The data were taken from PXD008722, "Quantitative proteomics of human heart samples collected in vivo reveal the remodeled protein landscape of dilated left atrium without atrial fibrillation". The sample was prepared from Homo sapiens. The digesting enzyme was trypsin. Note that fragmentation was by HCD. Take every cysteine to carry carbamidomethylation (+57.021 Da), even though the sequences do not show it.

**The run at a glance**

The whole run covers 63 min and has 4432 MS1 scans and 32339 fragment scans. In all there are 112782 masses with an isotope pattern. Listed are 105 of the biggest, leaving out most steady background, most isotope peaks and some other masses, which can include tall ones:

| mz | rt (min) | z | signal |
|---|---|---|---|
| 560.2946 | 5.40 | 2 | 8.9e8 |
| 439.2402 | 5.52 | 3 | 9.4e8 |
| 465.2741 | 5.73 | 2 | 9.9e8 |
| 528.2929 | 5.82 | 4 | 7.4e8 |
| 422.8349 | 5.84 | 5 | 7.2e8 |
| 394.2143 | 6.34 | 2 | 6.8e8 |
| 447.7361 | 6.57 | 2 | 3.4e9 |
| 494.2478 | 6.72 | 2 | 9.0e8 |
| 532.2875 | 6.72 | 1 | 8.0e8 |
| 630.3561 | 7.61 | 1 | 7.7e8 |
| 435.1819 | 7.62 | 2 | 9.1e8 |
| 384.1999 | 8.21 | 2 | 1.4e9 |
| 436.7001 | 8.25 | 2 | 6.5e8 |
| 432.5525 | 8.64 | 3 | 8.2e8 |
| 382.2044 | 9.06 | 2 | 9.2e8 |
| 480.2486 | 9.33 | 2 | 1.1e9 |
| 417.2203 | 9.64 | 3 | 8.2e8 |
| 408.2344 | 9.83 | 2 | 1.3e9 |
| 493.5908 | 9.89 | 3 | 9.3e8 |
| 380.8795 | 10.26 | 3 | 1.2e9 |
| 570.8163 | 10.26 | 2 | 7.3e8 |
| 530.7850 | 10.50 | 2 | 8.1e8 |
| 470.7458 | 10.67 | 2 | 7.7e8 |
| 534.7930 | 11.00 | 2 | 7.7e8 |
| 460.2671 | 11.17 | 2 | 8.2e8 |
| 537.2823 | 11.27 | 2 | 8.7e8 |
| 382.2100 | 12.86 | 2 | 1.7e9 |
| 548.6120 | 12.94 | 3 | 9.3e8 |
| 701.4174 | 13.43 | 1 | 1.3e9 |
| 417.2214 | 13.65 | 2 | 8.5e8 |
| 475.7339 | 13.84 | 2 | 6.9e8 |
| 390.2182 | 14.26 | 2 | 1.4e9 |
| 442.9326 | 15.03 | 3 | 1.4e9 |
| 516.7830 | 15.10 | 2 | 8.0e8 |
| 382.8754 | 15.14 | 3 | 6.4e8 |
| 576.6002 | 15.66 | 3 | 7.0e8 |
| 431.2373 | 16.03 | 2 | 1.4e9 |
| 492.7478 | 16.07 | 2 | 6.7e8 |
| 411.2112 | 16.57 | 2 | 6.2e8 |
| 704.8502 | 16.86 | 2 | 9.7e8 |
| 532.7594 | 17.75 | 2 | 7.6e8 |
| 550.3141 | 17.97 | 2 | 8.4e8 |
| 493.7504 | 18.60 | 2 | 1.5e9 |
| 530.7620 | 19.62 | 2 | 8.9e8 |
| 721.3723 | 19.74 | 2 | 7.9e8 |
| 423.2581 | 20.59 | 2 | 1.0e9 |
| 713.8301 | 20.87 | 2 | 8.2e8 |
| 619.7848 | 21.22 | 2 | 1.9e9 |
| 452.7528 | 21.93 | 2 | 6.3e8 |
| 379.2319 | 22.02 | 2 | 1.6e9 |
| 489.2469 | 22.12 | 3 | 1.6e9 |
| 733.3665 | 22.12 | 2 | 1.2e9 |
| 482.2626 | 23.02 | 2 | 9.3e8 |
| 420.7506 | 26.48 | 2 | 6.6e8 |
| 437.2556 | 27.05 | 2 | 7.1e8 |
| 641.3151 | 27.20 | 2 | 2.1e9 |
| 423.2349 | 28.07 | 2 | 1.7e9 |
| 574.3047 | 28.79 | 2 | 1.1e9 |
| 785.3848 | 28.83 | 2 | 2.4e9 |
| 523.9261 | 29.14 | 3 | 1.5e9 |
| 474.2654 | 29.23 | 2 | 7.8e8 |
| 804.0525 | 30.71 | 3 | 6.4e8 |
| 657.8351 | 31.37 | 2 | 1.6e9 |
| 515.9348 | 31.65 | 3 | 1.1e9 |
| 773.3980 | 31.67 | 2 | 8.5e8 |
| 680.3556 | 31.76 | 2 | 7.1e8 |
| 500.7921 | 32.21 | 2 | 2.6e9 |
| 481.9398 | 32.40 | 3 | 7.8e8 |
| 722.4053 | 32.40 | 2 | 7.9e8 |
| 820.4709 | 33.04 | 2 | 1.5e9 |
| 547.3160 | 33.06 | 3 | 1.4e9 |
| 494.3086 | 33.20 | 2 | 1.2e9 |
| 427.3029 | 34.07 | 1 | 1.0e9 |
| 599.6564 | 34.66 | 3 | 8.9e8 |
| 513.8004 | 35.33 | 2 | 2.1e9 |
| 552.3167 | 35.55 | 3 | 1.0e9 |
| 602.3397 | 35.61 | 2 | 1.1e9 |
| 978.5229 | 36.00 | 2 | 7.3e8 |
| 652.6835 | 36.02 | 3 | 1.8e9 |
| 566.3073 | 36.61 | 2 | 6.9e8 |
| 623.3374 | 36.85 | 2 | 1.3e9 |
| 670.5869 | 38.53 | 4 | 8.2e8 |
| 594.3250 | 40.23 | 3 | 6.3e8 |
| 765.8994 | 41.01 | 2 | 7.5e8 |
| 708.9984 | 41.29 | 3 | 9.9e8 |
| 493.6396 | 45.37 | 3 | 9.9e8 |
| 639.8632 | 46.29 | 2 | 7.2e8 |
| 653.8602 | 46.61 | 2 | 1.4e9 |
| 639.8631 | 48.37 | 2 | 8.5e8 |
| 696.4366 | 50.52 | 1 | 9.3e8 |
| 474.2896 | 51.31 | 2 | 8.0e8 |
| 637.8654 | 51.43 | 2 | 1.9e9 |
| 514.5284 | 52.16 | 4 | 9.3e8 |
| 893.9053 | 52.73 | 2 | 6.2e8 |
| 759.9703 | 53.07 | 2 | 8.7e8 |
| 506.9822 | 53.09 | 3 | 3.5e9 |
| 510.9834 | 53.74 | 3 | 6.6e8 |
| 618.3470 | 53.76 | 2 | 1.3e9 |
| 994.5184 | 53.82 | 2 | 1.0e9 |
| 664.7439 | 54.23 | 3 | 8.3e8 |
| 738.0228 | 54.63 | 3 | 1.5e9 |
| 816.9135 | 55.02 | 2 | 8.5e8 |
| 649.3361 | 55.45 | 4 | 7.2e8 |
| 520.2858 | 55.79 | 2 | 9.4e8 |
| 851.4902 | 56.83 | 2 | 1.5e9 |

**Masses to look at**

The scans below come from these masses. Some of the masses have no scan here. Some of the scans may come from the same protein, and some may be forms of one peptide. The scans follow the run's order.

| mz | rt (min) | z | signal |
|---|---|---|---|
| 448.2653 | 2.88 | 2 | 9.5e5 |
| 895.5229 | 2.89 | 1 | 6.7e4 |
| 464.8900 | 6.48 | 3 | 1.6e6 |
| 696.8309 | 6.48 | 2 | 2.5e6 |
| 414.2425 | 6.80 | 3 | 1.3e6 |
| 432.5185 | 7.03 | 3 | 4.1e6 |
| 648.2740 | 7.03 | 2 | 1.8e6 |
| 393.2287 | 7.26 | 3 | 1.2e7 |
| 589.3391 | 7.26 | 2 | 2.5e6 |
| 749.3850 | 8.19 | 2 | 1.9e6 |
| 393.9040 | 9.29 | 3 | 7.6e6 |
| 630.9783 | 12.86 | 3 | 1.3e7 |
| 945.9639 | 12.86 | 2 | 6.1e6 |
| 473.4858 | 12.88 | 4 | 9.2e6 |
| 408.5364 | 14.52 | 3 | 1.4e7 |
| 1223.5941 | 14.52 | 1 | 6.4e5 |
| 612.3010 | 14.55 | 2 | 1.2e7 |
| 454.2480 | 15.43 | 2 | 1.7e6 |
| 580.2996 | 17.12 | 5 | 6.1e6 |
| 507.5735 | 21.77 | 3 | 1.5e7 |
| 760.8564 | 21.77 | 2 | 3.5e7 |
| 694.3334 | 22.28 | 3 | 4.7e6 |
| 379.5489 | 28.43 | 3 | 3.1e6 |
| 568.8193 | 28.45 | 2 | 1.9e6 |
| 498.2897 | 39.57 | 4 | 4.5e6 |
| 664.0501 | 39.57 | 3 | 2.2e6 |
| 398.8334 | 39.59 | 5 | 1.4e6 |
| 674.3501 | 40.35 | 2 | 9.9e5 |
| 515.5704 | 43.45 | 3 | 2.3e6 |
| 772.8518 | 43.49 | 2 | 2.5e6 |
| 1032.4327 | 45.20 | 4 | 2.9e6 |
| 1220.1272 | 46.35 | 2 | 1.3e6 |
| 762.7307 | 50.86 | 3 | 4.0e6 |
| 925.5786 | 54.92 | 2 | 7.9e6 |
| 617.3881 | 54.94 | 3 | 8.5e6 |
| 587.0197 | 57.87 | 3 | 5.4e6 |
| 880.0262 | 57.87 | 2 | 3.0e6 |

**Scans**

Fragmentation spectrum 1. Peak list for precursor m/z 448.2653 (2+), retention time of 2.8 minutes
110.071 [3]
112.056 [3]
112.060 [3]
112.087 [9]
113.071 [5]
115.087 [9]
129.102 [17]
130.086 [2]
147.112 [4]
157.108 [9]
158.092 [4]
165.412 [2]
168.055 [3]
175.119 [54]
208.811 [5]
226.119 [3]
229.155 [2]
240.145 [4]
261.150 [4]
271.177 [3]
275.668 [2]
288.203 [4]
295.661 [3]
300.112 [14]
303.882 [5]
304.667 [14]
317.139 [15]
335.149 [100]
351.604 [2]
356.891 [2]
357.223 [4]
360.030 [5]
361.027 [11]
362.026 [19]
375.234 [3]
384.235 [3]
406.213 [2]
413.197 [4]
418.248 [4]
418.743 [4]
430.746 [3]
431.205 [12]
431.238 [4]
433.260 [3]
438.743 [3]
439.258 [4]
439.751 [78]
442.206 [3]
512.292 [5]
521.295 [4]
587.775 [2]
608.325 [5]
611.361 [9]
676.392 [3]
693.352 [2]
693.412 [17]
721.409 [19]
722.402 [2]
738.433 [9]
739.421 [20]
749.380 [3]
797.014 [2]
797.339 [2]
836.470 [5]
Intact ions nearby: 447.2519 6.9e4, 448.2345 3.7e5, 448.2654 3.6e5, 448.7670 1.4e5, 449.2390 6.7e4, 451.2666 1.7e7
Proposed peptide: RQVHSLR (confident)
Fragment matches: prec-NH3^2 at 439.751, y1 at 175.119, y6 at 739.421, b6 at 721.409, a6 at 693.412, b5^2 at 304.667, y5 at 611.361, y1-H2O at 157.108, imm. R-NH3 at 112.087, y4 at 512.292, b5 at 608.325, b4^2 at 261.150, prec-H2O^2 at 439.258, b4 at 521.295, y1-NH3 at 158.092, y2 at 288.203, y3-H2O at 357.223, imm. H at 110.071, y3 at 375.234, b5-H2O^2 at 295.661, y2-NH3 at 271.177, b3 at 384.235

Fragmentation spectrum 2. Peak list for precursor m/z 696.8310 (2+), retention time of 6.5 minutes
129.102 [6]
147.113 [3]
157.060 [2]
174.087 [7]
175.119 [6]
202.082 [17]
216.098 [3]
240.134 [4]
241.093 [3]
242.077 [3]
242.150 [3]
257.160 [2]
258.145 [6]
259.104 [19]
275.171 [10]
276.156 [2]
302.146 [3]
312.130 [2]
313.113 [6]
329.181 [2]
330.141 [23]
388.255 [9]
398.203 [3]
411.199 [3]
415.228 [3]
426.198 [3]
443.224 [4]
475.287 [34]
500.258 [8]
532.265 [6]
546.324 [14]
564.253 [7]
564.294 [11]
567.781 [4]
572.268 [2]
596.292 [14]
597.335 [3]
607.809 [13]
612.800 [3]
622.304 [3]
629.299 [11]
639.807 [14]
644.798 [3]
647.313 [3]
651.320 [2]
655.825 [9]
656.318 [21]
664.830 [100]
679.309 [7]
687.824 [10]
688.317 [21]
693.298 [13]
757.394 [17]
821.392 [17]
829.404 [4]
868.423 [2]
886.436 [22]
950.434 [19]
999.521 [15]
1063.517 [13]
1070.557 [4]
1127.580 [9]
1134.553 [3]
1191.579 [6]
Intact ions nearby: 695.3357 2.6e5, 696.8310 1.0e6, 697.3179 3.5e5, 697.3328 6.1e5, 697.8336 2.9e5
Proposed peptide: NSGALEKENQM(+15.99)R (confident)
Fragment matches: prec-CH4SO^2 at 664.830, b4 at 330.141, y7-CH4SO at 886.436, prec-NH3^2 at 688.317, b3 at 259.104, y7 at 950.434, y6 at 821.392, b2 at 202.082, y6-CH4SO at 757.394, y8-CH4SO at 999.521, y10^2 at 596.292, y11^2 at 639.807, y11-CH4SO^2 at 607.809, y8 at 1063.517, y5 at 693.298, y5-CH4SO at 629.299, y10-CH4SO^2 at 564.294, prec-H2O^2 at 687.824, y10-CH4SO at 1127.580, y4-CH4SO at 500.258, y4 at 564.253, a2 at 174.087, y1 at 175.119, b4-NH3 at 313.113, y10 at 1191.579, y8^2 at 532.265, y9^2 at 567.781, y9-CH4SO at 1070.557, b5 at 443.224, b8 at 829.404, y9 at 1134.553, int. SGA at 216.098, b5-NH3 at 426.198, a5 at 415.228, a4 at 302.146, int. GAL at 242.150, b3-NH3 at 242.077, b3-H2O at 241.093, y6^2 at 411.199, b4-H2O at 312.130, int. SGAL at 329.181, b6 at 572.268

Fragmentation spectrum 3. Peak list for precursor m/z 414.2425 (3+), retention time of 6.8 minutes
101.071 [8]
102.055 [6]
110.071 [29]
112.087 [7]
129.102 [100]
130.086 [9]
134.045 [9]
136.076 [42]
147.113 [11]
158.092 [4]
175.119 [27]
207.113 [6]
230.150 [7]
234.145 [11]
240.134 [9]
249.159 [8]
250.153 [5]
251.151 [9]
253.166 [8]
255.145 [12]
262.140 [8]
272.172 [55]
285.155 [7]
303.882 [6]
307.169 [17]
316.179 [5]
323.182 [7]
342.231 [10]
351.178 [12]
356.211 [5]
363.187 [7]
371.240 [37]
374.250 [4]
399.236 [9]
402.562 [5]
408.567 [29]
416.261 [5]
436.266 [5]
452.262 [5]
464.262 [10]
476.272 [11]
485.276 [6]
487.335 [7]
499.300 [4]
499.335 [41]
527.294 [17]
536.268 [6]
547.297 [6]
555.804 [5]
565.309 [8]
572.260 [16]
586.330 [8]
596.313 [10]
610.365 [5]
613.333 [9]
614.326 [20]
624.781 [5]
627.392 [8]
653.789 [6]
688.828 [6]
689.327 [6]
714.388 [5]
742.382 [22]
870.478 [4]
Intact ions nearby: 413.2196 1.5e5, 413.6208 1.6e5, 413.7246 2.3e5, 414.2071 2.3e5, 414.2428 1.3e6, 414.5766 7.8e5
Proposed peptide: LREQSQKVPR (confident)
Fragment matches: y2 at 272.172, y4 at 499.335, y3 at 371.240, prec-NH3^3 at 408.567, y1 at 175.119, b6 at 742.382, b5 at 614.326, b4 at 527.294, y2-NH3 at 255.145, b8-H2O^2 at 476.272, b5-H2O at 596.313, b3 at 399.236, imm. Q at 101.071, a5 at 586.330, b2-NH3 at 253.166, y5 at 627.392, b6-NH3^2 at 363.187, imm. R-NH3 at 112.087, imm. E at 102.055, b8^2 at 485.276, a6 at 714.388, y5-NH3 at 610.365, y9-NH3^2 at 555.804, b7 at 870.478, y1-NH3 at 158.092, a4 at 499.300

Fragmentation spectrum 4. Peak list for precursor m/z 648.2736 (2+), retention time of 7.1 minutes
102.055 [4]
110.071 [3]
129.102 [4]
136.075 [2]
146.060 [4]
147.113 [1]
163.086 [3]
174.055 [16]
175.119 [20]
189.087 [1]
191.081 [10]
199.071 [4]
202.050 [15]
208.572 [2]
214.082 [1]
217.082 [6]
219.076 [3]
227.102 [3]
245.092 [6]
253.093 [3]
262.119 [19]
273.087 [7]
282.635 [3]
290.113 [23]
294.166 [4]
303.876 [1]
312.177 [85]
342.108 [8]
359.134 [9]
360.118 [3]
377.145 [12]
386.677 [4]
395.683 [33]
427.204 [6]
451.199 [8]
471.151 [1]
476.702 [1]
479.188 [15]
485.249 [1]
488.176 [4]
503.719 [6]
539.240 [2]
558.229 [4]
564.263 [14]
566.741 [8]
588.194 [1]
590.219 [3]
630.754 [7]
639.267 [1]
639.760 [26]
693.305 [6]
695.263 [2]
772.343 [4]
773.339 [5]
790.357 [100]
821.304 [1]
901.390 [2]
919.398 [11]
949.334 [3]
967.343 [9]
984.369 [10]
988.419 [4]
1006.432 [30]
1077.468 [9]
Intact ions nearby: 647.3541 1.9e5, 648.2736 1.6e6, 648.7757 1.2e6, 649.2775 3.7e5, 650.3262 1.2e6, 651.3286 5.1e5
Proposed peptide: W(+31.99)ASEPEHDHR (probable)
Fragment matches: y6 at 790.357, y2 at 312.177, y6^2 at 395.683, y8 at 1006.432, prec-NH3^2 at 639.760, b2 at 290.113, y1 at 175.119, a2 at 262.119, int. PEHD at 479.188, y4 at 564.263, b3 at 377.145, y7 at 919.398, b8 at 984.369, a1 at 191.081, y9 at 1077.468, b3-H2O at 359.134, y7-H2O^2 at 451.199, y8^2 at 503.719, y5 at 693.305, y3 at 427.204, int. SE at 217.082, b4-H2O at 488.176, y6-H2O at 772.343, int. SE-H2O at 199.071, y6-H2O^2 at 386.677, imm. E at 102.055, y8-H2O at 988.419, y2-H2O at 294.166, imm. H at 110.071, int. HD at 253.093, int. EP at 227.102, y7-H2O at 901.390, y9^2 at 539.240, int. SE-CO at 189.087, prec-H2O^2 at 639.267

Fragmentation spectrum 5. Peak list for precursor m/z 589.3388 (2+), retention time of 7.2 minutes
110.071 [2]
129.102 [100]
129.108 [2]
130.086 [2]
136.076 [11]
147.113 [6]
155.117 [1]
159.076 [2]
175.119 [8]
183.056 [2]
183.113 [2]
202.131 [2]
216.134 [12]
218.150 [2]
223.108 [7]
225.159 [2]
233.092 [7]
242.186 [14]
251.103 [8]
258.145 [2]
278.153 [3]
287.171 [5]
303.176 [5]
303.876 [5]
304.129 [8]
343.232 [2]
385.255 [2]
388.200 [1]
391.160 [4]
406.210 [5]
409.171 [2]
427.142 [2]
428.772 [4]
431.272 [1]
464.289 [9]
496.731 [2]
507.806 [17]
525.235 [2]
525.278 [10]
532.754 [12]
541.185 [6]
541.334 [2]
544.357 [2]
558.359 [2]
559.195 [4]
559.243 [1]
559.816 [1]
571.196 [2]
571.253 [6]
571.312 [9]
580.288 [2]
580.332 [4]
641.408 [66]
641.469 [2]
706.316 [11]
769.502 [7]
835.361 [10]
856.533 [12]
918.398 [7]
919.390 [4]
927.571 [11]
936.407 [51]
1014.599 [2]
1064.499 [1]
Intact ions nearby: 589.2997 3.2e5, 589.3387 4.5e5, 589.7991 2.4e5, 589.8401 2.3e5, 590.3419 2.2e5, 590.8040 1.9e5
Proposed peptide: YSASKPLKGAR (confident)
Fragment matches: y6 at 641.408, y10^2 at 507.806, y8 at 856.533, y9 at 927.571, imm. Y at 136.076, y9^2 at 464.289, b2 at 251.103, b3-H2O at 304.129, y1 at 175.119, a2 at 223.108, y7 at 769.502, b2-H2O at 233.092, y3 at 303.176, int. ASK at 287.171, y8^2 at 428.772, prec-H2O^2 at 580.332, b4-H2O at 391.160, y7^2 at 385.255, b4 at 409.171, y10 at 1014.599, y5 at 544.357, y4 at 431.272

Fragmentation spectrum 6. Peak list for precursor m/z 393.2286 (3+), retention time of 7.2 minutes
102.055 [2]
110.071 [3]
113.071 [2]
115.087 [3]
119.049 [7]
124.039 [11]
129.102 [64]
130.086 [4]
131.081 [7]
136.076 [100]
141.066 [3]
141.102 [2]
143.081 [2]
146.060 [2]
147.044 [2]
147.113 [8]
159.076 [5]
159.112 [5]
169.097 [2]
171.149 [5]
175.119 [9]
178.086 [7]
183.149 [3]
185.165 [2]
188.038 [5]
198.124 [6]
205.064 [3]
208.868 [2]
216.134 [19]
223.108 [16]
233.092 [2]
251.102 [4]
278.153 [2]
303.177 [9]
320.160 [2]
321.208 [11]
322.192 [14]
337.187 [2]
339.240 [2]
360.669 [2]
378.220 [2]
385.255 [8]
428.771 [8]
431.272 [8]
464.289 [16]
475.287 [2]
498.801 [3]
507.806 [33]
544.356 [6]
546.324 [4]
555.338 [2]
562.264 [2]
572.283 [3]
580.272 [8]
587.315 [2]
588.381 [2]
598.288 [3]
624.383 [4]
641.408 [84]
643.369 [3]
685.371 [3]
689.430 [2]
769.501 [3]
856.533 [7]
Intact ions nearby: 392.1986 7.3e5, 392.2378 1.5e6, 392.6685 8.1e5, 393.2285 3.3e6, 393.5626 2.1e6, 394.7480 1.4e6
The same neutral mass as scan 5, at another charge and at about the same time. Recurring here: that scan's y5, y6, y7, y7^2, y8, y8^2, y9^2 and y10^2.
Proposed peptide: YSASKPLKGAR (confident)
Fragment matches: imm. Y at 136.076, y6 at 641.408, y10^2 at 507.806, int. SK at 216.134, y9^2 at 464.289, a2 at 223.108, y6^2 at 321.208, y3 at 303.177, y1 at 175.119, y7^2 at 385.255, y4 at 431.272, y8^2 at 428.771, int. SA-CO at 131.081, y8 at 856.533, y5 at 544.356, int. SK-H2O at 198.124, int. SA at 159.076, b2 at 251.102, y6-NH3 at 624.383, y7 at 769.501, int. SA-H2O at 141.066, y10-H2O^2 at 498.801, b2-H2O at 233.092, int. KPL at 339.240

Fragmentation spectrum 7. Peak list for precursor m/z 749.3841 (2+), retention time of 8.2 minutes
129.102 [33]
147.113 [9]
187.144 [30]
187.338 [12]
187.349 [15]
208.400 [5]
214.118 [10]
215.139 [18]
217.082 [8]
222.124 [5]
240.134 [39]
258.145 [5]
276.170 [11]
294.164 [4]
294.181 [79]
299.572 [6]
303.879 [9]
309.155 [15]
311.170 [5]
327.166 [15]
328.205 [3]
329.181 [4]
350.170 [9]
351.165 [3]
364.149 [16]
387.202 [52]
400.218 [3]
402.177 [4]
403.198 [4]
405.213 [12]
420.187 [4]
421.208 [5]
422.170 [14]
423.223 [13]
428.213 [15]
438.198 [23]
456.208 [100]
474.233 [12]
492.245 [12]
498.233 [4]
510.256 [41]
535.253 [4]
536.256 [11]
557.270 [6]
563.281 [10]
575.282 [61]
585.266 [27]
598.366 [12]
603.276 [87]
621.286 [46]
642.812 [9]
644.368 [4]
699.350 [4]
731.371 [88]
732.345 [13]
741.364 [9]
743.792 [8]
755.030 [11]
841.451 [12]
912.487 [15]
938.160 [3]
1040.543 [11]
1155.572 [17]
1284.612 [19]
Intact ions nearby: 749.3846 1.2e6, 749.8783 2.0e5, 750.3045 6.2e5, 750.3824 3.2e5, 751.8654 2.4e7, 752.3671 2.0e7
Proposed peptide: no reliable match

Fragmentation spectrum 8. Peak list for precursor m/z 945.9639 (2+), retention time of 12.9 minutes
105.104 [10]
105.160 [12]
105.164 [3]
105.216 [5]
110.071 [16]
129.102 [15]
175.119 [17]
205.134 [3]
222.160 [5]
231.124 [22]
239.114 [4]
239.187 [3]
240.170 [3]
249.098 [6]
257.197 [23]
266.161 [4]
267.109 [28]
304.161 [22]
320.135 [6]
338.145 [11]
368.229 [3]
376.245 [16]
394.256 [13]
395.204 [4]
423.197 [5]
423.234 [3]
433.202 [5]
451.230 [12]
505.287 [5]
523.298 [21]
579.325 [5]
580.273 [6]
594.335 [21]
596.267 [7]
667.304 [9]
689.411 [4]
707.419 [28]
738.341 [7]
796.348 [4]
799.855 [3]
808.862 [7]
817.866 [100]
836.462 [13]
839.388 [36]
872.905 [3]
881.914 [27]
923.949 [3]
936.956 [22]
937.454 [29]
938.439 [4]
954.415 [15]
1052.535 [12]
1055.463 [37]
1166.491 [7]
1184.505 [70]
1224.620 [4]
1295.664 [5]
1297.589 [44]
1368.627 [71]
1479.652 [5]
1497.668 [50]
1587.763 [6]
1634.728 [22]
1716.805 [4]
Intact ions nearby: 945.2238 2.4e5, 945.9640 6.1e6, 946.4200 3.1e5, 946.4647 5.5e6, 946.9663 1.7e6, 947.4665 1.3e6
Proposed peptide: KKHEAIETDTAAYEER (confident)
Fragment matches: y14^2 at 817.866, y12 at 1368.627, y10 at 1184.505, y13 at 1497.668, y11 at 1297.589, y9 at 1055.463, y7 at 839.388, prec-NH3^2 at 937.454, int. HE at 267.109, b6 at 707.419, y15^2 at 881.914, b2 at 257.197, y14 at 1634.728, prec-H2O^2 at 936.956, y2 at 304.161, b5 at 594.335, b4 at 523.298, y1 at 175.119, imm. H at 110.071, b3-H2O at 376.245, y8 at 954.415, b7 at 836.462, b3 at 394.256, b9 at 1052.535, int. HEAI at 451.230, int. HEA at 338.145, y5 at 667.304, y14-H2O^2 at 808.862, y6 at 738.341, y4 at 596.267, y10-H2O at 1166.491, int. HEA-H2O at 320.135, int. HE-H2O at 249.098, b14 at 1587.763, y13-H2O at 1479.652, y3 at 433.202, b12 at 1295.664, b4-H2O at 505.287, b11 at 1224.620, int. HE-CO at 239.114, int. KHE at 395.204, int. KH at 266.161, b15 at 1716.805, b6-H2O at 689.411, b2-H2O at 239.187, y15-H2O^2 at 872.905, b2-NH3 at 240.170

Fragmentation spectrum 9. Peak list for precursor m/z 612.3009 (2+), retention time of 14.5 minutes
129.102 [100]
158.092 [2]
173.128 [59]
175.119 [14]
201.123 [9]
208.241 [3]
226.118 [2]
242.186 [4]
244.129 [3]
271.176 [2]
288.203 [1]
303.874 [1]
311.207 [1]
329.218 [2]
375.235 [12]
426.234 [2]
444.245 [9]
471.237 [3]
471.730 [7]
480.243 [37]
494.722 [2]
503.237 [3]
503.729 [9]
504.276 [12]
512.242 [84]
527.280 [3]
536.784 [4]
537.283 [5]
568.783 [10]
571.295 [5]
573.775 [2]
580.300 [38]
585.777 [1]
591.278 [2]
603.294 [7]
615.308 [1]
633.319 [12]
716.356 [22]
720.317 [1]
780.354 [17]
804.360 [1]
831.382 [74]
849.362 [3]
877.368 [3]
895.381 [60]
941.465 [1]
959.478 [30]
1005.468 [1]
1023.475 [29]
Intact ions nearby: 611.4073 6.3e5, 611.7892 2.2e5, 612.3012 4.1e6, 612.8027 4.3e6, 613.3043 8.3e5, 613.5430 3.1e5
Proposed peptide: SLKDM(+15.99)EESIR (confident)
Fragment matches: y8^2 at 512.242, y7-CH4SO at 831.382, y7 at 895.381, a2 at 173.128, prec-CH4SO^2 at 580.300, y8-CH4SO^2 at 480.243, y8-CH4SO at 959.478, y8 at 1023.475, y6-CH4SO at 716.356, y6 at 780.354, y1 at 175.119, y5 at 633.319, y4 at 504.276, y3 at 375.235, y9^2 at 568.783, b4 at 444.245, b2 at 201.123, y8-NH3^2 at 503.729, prec-H2O^2 at 603.294, y9-CH4SO^2 13C at 537.283, y9-CH4SO^2 at 536.784, int. LK at 242.186, y8-H2O^2 at 503.237, y7-H2O at 877.368, int. KD at 244.129, b5-CH4SO at 527.280, b7 at 849.362, y1-NH3 at 158.092, b3 at 329.218, y2-NH3 at 271.176, b4-H2O at 426.234, b5 at 591.278, y2 at 288.203, y5-H2O at 615.308, b6 at 720.317, y8-H2O at 1005.468, b3-H2O at 311.207

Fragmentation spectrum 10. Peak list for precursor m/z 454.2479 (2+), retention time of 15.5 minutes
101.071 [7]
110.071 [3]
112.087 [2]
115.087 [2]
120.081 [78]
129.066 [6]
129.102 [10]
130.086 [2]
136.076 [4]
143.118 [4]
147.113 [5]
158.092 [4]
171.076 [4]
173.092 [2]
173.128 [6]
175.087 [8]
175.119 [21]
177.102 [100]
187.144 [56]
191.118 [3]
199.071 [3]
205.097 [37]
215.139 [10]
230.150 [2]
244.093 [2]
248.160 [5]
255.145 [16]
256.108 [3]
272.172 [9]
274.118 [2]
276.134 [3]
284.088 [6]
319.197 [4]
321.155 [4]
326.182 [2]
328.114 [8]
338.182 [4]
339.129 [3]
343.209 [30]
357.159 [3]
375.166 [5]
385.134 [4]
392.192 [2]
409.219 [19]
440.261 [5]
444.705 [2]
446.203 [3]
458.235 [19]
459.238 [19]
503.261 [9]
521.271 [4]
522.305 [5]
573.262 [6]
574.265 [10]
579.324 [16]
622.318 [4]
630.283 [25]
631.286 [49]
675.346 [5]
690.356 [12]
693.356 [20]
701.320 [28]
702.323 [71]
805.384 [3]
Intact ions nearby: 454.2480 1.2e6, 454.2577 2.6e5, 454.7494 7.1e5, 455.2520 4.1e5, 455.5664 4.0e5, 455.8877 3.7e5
Proposed peptide: TLATW(+15.99)ATK (likely)
Fragment matches: a2 at 187.144, y6 at 693.356, y1-H2O at 129.102, b2 at 215.139, y4-H2O at 503.261, y6-H2O at 675.346, y2 at 248.160, y1 at 147.113, y5 at 622.318, y3 at 319.197, y4 at 521.271, y2-H2O at 230.150, y1-NH3 at 130.086

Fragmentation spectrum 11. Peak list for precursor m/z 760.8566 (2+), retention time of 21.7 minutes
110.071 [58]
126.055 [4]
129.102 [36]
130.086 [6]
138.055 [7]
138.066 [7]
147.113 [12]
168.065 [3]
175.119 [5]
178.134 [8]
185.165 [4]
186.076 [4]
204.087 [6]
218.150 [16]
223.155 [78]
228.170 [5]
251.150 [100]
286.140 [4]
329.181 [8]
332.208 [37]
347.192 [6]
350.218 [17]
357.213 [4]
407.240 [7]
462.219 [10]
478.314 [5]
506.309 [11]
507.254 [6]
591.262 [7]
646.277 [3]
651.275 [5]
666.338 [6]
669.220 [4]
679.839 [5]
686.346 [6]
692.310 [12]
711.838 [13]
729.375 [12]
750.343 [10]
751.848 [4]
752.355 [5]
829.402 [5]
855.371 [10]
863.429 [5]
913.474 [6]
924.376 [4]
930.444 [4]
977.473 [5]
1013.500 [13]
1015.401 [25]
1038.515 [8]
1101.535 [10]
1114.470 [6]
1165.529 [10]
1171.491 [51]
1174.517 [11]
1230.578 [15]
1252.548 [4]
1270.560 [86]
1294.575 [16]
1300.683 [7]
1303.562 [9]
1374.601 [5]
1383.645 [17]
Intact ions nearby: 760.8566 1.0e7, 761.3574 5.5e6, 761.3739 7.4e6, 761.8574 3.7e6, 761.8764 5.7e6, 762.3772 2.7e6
Proposed peptide: HLVGVCYTEDEAK (confident)
Fragment matches: b2 at 251.150, y11 at 1270.560, a2 at 223.155, imm. H at 110.071, y10 at 1171.491, b3-H2O at 332.208, y1-H2O at 129.102, y8 at 1015.401, y12 at 1383.645, b3 at 350.218, y2 at 218.150, y1 at 147.113, y6 at 692.310, b5 at 506.309, b10 at 1174.517, y4 at 462.219, y7 at 855.371, b11 at 1303.562, y3-H2O at 329.181, y5 at 591.262, b4 at 407.240, b6 at 666.338, y3 at 347.192, y1-NH3 at 130.086, y9 at 1114.470, a5 at 478.314, b7 at 829.402, prec-H2O^2 13C at 752.355, b12 at 1374.601, y11-H2O at 1252.548, b8 at 930.444, prec-H2O^2 at 751.848
Apparently also in the isolation window: VKEGMNIVEAM(+15.99)ER [z=2] - y1 at 175.119, b2 at 228.170, b3 at 357.213, y5 at 651.275, y6 at 750.343, y7 at 863.429, y8 at 977.473, y10 at 1165.529, y11 at 1294.575

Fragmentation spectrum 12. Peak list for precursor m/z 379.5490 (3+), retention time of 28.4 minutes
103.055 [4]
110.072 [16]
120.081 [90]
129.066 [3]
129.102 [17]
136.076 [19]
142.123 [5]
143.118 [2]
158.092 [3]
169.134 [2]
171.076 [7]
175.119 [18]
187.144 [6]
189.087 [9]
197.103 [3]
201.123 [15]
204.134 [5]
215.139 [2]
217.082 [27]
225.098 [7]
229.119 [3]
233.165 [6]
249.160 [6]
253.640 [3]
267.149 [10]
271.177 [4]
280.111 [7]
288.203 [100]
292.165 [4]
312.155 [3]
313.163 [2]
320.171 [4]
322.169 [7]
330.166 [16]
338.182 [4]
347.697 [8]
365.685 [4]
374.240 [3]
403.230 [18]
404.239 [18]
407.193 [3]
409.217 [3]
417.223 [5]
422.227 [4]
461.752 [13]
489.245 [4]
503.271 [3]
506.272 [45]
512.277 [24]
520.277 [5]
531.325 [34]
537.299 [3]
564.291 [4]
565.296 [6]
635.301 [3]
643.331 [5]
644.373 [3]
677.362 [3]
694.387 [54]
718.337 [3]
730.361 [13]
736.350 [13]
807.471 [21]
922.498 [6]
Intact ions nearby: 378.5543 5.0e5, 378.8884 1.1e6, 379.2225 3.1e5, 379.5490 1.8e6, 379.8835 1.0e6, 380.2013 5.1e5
Proposed peptide: ITDLYKDLR (confident)
Fragment matches: y2 at 288.203, y5 at 694.387, y4 at 531.325, int. TD at 217.082, y8^2 at 512.277, y6 at 807.471, imm. Y at 136.076, y3 at 403.230, y1 at 175.119, y6^2 at 404.239, b3 at 330.166, int. DL-CO at 201.123, y7^2 at 461.752, int. TD-CO at 189.087, y5^2 at 347.697, a2 at 187.144, y7 at 922.498, int. DLYK at 520.277, int. YK at 292.165, y2-NH3 at 271.177, int. DL at 229.119, int. YKD at 407.193, y5-NH3 at 677.362, b3-H2O at 312.155, y1-NH3 at 158.092, y8-H2O^2 at 503.271, b2 at 215.139
Apparently also in the isolation window: FFLSHPAYR [z=3] - y2 at 338.182, y3 at 409.217, y4 at 506.272, y5 at 643.331, y6 at 730.361

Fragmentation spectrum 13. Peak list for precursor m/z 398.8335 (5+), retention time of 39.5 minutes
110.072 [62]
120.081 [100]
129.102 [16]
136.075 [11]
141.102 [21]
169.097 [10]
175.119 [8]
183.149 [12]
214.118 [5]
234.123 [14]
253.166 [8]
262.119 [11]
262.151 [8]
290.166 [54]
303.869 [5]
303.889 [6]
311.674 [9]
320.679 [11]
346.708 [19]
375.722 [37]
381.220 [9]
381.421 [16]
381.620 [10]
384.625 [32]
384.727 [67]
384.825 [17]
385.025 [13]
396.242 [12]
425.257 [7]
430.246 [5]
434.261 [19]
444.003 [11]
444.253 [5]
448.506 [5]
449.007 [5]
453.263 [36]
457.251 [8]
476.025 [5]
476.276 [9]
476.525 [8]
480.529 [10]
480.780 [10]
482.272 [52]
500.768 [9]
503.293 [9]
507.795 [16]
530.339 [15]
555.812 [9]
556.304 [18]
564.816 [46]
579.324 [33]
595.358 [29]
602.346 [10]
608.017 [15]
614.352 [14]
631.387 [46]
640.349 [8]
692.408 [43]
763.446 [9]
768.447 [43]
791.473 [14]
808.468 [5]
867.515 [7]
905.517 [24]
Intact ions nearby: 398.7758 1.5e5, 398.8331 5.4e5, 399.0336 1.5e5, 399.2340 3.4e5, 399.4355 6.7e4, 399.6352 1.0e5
Proposed peptide: APIRPDIVNFVHTNLRK (confident)
Fragment matches: imm. F at 120.081, y6^2 at 384.727, imm. H at 110.072, int. IRPD at 482.272, y9^2 at 564.816, y5 at 631.387, int. PIRPDI at 692.408, y6 at 768.447, y6-H2O^2 at 375.722, int. PIRPD at 579.324, y16^5 at 384.625, a2 at 141.102, y7^2 at 434.261, y9-NH3^2 at 556.304, y16^5 13C at 384.825, y8^2 at 507.795, y1-H2O at 129.102, y15^3 at 608.017, y4 at 530.339, int. NF-CO at 234.123, y10^2 at 614.352, y16^5 13C2 at 385.025, int. NF at 262.119, b2 at 169.097, b7 at 763.446, y9-H2O^2 at 555.812, y7 at 867.515, y7-H2O^2 at 425.257, int. VN at 214.118

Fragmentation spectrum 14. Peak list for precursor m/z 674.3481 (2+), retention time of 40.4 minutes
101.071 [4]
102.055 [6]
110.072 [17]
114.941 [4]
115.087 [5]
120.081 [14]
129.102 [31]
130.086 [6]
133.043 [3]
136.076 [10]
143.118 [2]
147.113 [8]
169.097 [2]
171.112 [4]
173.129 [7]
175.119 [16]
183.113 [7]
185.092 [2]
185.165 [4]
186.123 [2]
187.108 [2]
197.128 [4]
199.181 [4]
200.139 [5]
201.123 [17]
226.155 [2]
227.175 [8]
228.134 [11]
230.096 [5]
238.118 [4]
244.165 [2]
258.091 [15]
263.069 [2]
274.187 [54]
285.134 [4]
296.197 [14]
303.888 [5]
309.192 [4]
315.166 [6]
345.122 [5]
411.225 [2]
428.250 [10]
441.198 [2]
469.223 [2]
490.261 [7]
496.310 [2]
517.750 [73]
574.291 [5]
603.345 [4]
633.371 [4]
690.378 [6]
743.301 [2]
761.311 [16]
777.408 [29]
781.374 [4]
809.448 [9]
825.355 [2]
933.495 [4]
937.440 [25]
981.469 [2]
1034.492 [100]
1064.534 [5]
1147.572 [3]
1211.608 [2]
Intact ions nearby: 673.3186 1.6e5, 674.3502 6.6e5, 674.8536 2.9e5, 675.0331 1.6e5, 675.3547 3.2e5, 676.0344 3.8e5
Proposed peptide: LSIPCSSITDVR (confident)
Fragment matches: y9 at 1034.492, y9^2 at 517.750, y2 at 274.187, y7 at 777.408, y8 at 937.440, b2 at 201.123, y1 at 175.119, int. PC at 258.091, b3-H2O at 296.197, a2 at 173.129, b2-H2O at 183.113, y4 at 490.261, y6 at 690.378, int. PC-CO at 230.096, y10^2 at 574.291, int. PCS at 345.122, y5 at 603.345, imm. C(cam) at 133.043, y10 at 1147.572, y8^2 at 469.223

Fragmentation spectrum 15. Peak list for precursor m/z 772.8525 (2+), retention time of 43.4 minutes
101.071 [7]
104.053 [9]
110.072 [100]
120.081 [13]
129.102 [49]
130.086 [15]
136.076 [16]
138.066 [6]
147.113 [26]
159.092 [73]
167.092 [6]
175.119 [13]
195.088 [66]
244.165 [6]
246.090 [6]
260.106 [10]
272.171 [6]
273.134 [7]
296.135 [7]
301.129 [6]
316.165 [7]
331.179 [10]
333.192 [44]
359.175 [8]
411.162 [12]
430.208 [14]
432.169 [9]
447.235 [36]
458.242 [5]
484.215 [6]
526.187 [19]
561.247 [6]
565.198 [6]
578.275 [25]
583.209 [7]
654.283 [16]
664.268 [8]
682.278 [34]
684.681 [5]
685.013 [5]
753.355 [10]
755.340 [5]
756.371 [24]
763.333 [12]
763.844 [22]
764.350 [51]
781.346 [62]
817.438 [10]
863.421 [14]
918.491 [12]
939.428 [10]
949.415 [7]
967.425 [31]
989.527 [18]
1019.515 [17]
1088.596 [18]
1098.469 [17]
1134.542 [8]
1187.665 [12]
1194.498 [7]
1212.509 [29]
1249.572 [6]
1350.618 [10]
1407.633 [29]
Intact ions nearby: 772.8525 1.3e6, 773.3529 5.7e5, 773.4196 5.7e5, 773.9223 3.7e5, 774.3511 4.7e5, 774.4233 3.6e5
Proposed peptide: HGTDDGVVWMNWK (confident)
Fragment matches: imm. H at 110.072, imm. W at 159.092, b2 at 195.088, b8 at 781.346, y5 at 764.350, y1-H2O at 129.102, y2 at 333.192, y3 at 447.235, b7 at 682.278, b9 at 967.425, b11 at 1212.509, y12 at 1407.633, y1 at 147.113, y4 at 578.275, prec-H2O^2 at 763.844, b5 at 526.187, b10 at 1098.469, y8 at 1019.515, a7 at 654.283, y1-NH3 at 130.086, y6 at 863.421, y3-NH3 at 430.208, b4 at 411.162, b8-H2O at 763.333, a9 at 939.428, a8 at 753.355, y11 at 1350.618, int. WMN at 432.169, imm. M at 104.053, y9 at 1134.542, b7-H2O at 664.268, b11-H2O at 1194.498, int. NW-CO at 273.134, b6 at 583.209, b3 at 296.135, y2-NH3 at 316.165, b9-H2O at 949.415, y4-NH3 at 561.247, b6-H2O at 565.198, y10 at 1249.572, int. MN at 246.090, int. NW at 301.129, b9^2 at 484.215, a2 at 167.092
Apparently also in the isolation window: AMGVVVATGVNTEIGK [z=2] - b3 at 260.106, b4 at 359.175, b5 at 458.242, y8 at 817.438, y9 at 918.491, y10 at 989.527, y11 at 1088.596, y12 at 1187.665

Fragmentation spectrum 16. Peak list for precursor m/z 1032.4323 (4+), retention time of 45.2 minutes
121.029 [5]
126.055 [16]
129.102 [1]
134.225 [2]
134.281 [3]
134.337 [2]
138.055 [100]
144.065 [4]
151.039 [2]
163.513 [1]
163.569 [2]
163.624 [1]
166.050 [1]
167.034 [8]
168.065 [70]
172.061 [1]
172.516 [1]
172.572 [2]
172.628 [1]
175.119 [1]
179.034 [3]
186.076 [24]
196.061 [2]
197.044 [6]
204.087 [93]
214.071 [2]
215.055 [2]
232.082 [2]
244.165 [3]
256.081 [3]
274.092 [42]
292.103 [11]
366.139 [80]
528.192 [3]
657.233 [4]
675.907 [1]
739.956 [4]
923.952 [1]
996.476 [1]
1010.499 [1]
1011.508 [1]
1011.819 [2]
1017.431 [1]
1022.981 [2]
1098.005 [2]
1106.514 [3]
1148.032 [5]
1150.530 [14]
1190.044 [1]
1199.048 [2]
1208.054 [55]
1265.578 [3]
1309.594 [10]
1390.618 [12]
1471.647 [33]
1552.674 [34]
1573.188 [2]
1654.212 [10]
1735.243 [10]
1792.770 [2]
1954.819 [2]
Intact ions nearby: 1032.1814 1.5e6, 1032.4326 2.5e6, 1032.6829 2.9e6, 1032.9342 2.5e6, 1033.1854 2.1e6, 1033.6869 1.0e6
Proposed peptide: unknown

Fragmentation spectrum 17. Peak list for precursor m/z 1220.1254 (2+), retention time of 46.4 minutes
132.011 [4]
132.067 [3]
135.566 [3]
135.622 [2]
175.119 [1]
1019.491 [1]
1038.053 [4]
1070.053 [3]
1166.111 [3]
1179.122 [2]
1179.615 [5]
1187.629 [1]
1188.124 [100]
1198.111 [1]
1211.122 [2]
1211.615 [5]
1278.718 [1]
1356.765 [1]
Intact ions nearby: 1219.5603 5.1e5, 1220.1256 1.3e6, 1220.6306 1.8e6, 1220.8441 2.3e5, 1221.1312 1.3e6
Proposed peptide: KGDVVIVLTGW(+31.99)RPGSGFTNTM(+15.99)R (unlikely); alternatively KGDVVIVLTGW(+31.99)RP(+15.99)GSGFTNTMR (unlikely)
Fragment matches for the leading candidate: prec-CH4SO^2 at 1188.124, prec-NH3^2 at 1211.615, y19-CH4SO^2 at 1038.053, y19^2 at 1070.053, prec-H2O^2 at 1211.122, y10-CH4SO at 1019.491, y1 at 175.119, b12 at 1356.765

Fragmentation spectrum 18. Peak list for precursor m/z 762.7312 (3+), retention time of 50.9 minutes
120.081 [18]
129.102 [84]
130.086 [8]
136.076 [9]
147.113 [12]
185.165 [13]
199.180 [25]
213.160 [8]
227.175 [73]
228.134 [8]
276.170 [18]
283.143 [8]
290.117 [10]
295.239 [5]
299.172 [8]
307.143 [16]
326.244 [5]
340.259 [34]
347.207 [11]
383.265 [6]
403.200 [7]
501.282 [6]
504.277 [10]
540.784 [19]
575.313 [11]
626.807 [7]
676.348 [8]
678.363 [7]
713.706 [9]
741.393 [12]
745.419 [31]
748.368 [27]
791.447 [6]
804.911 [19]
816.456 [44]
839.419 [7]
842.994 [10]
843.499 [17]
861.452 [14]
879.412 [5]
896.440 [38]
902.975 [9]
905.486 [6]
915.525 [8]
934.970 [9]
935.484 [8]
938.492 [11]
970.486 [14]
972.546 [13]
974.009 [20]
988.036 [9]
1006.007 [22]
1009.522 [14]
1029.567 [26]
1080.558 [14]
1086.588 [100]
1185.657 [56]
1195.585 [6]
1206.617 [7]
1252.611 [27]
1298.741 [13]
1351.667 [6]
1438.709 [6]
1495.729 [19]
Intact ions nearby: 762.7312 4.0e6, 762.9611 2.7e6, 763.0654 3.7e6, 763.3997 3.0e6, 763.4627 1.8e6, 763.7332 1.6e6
Proposed peptide: FKAAM(+15.99)LLGSVGDALGYRNVCK (confident)
Fragment matches: y1-H2O at 129.102, y7 at 896.440, y11 at 1252.611, y14^2 at 748.368, y19^2 at 1006.007, y19-CH4SO^2 at 974.009, y9^2 at 540.784, y14 at 1495.729, y15^2 at 804.911, b2 at 276.170, imm. F at 120.081, y2 at 307.143, y18^2 at 970.486, y9 at 1080.558, y16^2 at 861.452, y8 at 1009.522, prec-CH4SO^3 at 741.393, y1 at 147.113, y18-CH4SO^2 at 938.492, b3 at 347.207, y2-NH3 at 290.117, y20^3 at 713.706, y17-CH4SO^2 at 902.975, imm. Y at 136.076, y17^2 at 934.970, b5^2 at 283.143, y1-NH3 at 130.086, int. AAM(+15.99)L at 403.200, b6 at 678.363, y6 at 839.419, y11^2 at 626.807, b12 at 1206.617, b5-CH4SO at 501.282, y12 at 1351.667, y13 at 1438.709, b7 at 791.447, y10 at 1195.585, y7-NH3 at 879.412

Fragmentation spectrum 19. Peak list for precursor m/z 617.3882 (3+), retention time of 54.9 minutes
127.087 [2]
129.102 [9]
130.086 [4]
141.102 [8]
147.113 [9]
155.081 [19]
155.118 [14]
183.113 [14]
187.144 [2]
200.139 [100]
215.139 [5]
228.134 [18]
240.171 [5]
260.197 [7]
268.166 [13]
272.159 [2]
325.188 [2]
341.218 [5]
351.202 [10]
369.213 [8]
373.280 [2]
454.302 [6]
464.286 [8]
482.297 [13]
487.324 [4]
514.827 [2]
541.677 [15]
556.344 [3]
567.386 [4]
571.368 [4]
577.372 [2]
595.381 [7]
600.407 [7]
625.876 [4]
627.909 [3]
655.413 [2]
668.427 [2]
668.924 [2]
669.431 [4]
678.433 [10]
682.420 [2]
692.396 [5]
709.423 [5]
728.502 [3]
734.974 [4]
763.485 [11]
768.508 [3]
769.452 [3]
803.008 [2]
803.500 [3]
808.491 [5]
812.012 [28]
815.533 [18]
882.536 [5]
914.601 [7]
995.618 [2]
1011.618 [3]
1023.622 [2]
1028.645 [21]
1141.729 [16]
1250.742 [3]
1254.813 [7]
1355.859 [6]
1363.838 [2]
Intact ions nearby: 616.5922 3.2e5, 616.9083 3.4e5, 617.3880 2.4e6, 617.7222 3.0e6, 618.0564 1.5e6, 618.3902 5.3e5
Proposed peptide: NIPGITLLNVSKLNILK (confident)
Fragment matches: a2 at 200.139, y15^2 at 812.012, y9 at 1028.645, int. PG at 155.081, b2 at 228.134, y7 at 815.533, y10 at 1141.729, y15^3 at 541.677, int. IPG at 268.166, int. PGITL at 482.297, y14^2 at 763.485, y12^2 at 678.433, y1-H2O at 129.102, y1 at 147.113, int. PGIT at 369.213, y8 at 914.601, y2 at 260.197, y11 at 1254.813, int. PGITLL at 595.381, y5 at 600.407, int. LNIL at 454.302, y12 at 1355.859, b7-NH3 at 692.396, int. IT at 215.139, b7 at 709.423, int. LLN at 341.218, y13^2 at 734.974, y1-NH3 at 130.086, b12^2 at 625.876, y10^2 at 571.368, y12-H2O^2 at 669.431, y4 at 487.324, y11^2 at 627.909, y6 at 728.502, y15-NH3^2 at 803.500, y9-NH3 at 1011.618, b12 at 1250.742, b13 at 1363.838, int. PG-CO at 127.087, y15-H2O^2 at 803.008, y9^2 at 514.827, b13^2 at 682.420, int. GIT at 272.159, y3^2 at 187.144, b3 at 325.188, y3 at 373.280

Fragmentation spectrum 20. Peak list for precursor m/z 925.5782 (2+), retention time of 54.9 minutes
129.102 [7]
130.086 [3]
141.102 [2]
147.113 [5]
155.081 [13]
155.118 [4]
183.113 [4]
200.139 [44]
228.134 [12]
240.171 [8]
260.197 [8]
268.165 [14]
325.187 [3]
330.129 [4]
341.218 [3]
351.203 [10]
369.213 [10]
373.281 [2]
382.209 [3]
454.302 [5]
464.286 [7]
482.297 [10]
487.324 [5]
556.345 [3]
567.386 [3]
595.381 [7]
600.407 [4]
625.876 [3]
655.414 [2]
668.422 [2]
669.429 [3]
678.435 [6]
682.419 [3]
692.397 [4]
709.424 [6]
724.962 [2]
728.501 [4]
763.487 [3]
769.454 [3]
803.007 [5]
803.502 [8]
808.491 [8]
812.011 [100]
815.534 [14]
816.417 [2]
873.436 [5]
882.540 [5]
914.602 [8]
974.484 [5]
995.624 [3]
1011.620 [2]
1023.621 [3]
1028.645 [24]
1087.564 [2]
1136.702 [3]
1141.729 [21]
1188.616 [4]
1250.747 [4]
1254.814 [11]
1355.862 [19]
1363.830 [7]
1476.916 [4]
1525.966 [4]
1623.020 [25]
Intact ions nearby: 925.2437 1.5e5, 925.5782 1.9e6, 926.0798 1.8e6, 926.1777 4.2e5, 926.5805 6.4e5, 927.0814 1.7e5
The same neutral mass as scan 19, in a different charge state and at about the same time. Recurring here: scan 19's y8, y9, y10, y11, y12, y12^2, y14^2 and y15^2.
Proposed peptide: NIPGITLLNVSKLNILK (confident)
Fragment matches: y15^2 at 812.011, a2 at 200.139, y15 at 1623.020, y9 at 1028.645, y10 at 1141.729, y12 at 1355.862, y7 at 815.534, int. IPG at 268.165, int. PG at 155.081, b2 at 228.134, y11 at 1254.814, int. PGITL at 482.297, int. PGIT at 369.213, y15-NH3^2 at 803.502, y2 at 260.197, y8 at 914.602, b13 at 1363.830, int. PGITLL at 595.381, y1-H2O at 129.102, y12^2 at 678.435, b7 at 709.424, y1 at 147.113, y15-H2O^2 at 803.007, int. LNIL at 454.302, y4 at 487.324, y14 at 1525.966, b12 at 1250.747, y5 at 600.407, b7-NH3 at 692.397, y6 at 728.501, b12^2 at 625.876, y12-H2O^2 at 669.429, int. LLN at 341.218, y14^2 at 763.487, b13^2 at 682.419, b4 at 382.209, y1-NH3 at 130.086, b3 at 325.187, y3 at 373.281, y9-NH3 at 1011.620

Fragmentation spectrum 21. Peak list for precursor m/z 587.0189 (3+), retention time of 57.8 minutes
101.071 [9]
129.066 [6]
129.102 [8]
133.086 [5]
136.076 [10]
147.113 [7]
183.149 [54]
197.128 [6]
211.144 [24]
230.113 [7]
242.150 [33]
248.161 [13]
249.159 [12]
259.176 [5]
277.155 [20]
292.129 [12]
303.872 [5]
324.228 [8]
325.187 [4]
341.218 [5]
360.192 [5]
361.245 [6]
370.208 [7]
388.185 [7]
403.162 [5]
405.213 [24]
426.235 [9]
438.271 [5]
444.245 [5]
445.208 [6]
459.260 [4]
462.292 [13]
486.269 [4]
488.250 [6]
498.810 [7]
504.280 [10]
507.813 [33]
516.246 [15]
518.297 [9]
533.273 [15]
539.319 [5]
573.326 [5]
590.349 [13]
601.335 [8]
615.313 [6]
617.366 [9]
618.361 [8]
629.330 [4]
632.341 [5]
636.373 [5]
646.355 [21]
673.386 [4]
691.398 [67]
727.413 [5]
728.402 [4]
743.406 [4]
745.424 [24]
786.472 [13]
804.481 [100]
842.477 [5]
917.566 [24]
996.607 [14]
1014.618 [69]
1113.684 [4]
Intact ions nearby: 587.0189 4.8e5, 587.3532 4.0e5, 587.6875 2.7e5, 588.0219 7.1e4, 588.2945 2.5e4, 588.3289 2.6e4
Proposed peptide: GALQYLVPILTQTLTK (confident)
Fragment matches: y7 at 804.481, y9 at 1014.618, y6 at 691.398, int. PI-CO at 183.149, b3 at 242.150, y9^2 at 507.813, int. LQY at 405.213, b7 at 745.424, int. PI at 211.144, y8 at 917.566, b6 at 646.355, int. YL at 277.155, b5 at 533.273, b5-NH3 at 516.246, y9-H2O at 996.607, y4 at 462.292, y5 at 590.349, y7-H2O at 786.472, y2 at 248.161, int. YL-CO at 249.159, int. QY at 292.129, int. QYLV at 504.280, imm. Y at 136.076, a2 at 101.071, int. LQYL at 518.297, y1-H2O at 129.102, a6 at 618.361, int. PIL at 324.228, y1 at 147.113, b4 at 370.208, y9-H2O^2 at 498.810, int. TQ at 230.113, y3 at 361.245, int. VP at 197.128, b2 at 129.066, int. LTQT at 444.245, b7-H2O at 727.413, b8 at 842.477, y5-NH3 at 573.326, y10 at 1113.684, y6-H2O at 673.386, b7-NH3 at 728.402, b6-NH3 at 629.330

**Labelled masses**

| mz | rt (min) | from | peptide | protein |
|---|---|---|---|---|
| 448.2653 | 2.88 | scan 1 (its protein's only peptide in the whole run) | RQVHSLR | VWA8 (rests on one peptide) |
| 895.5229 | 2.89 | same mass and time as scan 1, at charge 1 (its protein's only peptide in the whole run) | RQVHSLR | VWA8 (rests on one peptide) |
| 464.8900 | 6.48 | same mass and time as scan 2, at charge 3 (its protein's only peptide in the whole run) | NSGALEKENQM(+15.99)R | HMOX2 (rests on one peptide) |
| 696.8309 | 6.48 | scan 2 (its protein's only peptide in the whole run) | NSGALEKENQM(+15.99)R | HMOX2 (rests on one peptide) |
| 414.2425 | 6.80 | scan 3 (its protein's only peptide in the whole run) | LREQSQKVPR | WWC2 (rests on one peptide) |
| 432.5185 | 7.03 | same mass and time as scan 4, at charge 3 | W(+31.99)ASEPEHDHR | CYC1 |
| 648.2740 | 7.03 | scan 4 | W(+31.99)ASEPEHDHR | CYC1 |
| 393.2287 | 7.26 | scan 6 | YSASKPLKGAR | AHCY |
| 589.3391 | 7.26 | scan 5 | YSASKPLKGAR | AHCY |
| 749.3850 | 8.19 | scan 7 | no label | - |
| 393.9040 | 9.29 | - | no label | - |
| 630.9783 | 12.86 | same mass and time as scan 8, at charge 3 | KKHEAIETDTAAYEER | SPTB |
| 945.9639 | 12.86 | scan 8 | KKHEAIETDTAAYEER | SPTB |
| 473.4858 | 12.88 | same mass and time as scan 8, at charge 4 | KKHEAIETDTAAYEER | SPTB |
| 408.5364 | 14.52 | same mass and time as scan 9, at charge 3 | SLKDM(+15.99)EESIR | PRKCSH |
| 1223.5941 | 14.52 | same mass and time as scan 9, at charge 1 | SLKDM(+15.99)EESIR | PRKCSH |
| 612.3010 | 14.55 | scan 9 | SLKDM(+15.99)EESIR | PRKCSH |
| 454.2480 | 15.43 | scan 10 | TLATW(+15.99)ATK (uncertain) | KPNB1, if the peptide is right |
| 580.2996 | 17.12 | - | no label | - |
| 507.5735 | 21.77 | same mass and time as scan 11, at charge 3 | HLVGVCYTEDEAK | CYC1 |
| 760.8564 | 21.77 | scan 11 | HLVGVCYTEDEAK | CYC1 |
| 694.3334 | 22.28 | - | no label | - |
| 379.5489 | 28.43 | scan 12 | ITDLYKDLR | SPTB |
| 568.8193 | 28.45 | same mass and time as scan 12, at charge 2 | ITDLYKDLR | SPTB |
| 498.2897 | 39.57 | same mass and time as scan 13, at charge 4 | APIRPDIVNFVHTNLRK | RPL4 |
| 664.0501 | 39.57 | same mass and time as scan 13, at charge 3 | APIRPDIVNFVHTNLRK | RPL4 |
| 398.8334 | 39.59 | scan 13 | APIRPDIVNFVHTNLRK | RPL4 |
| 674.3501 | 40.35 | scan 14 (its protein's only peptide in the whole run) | LSIPCSSITDVR | SH2B1 (rests on one peptide) |
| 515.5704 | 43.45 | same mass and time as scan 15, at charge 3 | HGTDDGVVWMNWK | FGB |
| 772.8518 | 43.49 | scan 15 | HGTDDGVVWMNWK | FGB |
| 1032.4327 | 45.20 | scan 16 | no label | - |
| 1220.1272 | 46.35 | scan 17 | KGDVVIVLTGW(+31.99)RPGSGFTNTM(+15.99)R (only a guess) | PKM, if the peptide is right |
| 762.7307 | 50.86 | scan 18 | FKAAM(+15.99)LLGSVGDALGYRNVCK | ADPRHL1 |
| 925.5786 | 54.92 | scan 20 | NIPGITLLNVSKLNILK | RPL4 |
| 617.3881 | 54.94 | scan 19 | NIPGITLLNVSKLNILK | RPL4 |
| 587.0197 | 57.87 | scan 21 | GALQYLVPILTQTLTK | KPNB1 |
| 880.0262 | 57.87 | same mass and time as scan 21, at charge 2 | GALQYLVPILTQTLTK | KPNB1 |

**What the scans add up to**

- Scans 4 and 11: 2 peptides of Cytochrome c1, heme protein, mitochondrial (CYC1, P08574). These scans cover residues 134-146 and 276-285 of its 325 residues.
- Scans 8 and 12: 2 peptides of Spectrin beta chain, erythrocytic (SPTB, P11277). These scans cover residues 75-83 and 462-477 of its 2137 residues.
- Scans 13, 19 and 20: 2 peptides of Large ribosomal subunit protein uL4 (RPL4, P36578). These scans cover residues 30-46 and 223-239 of its 427 residues.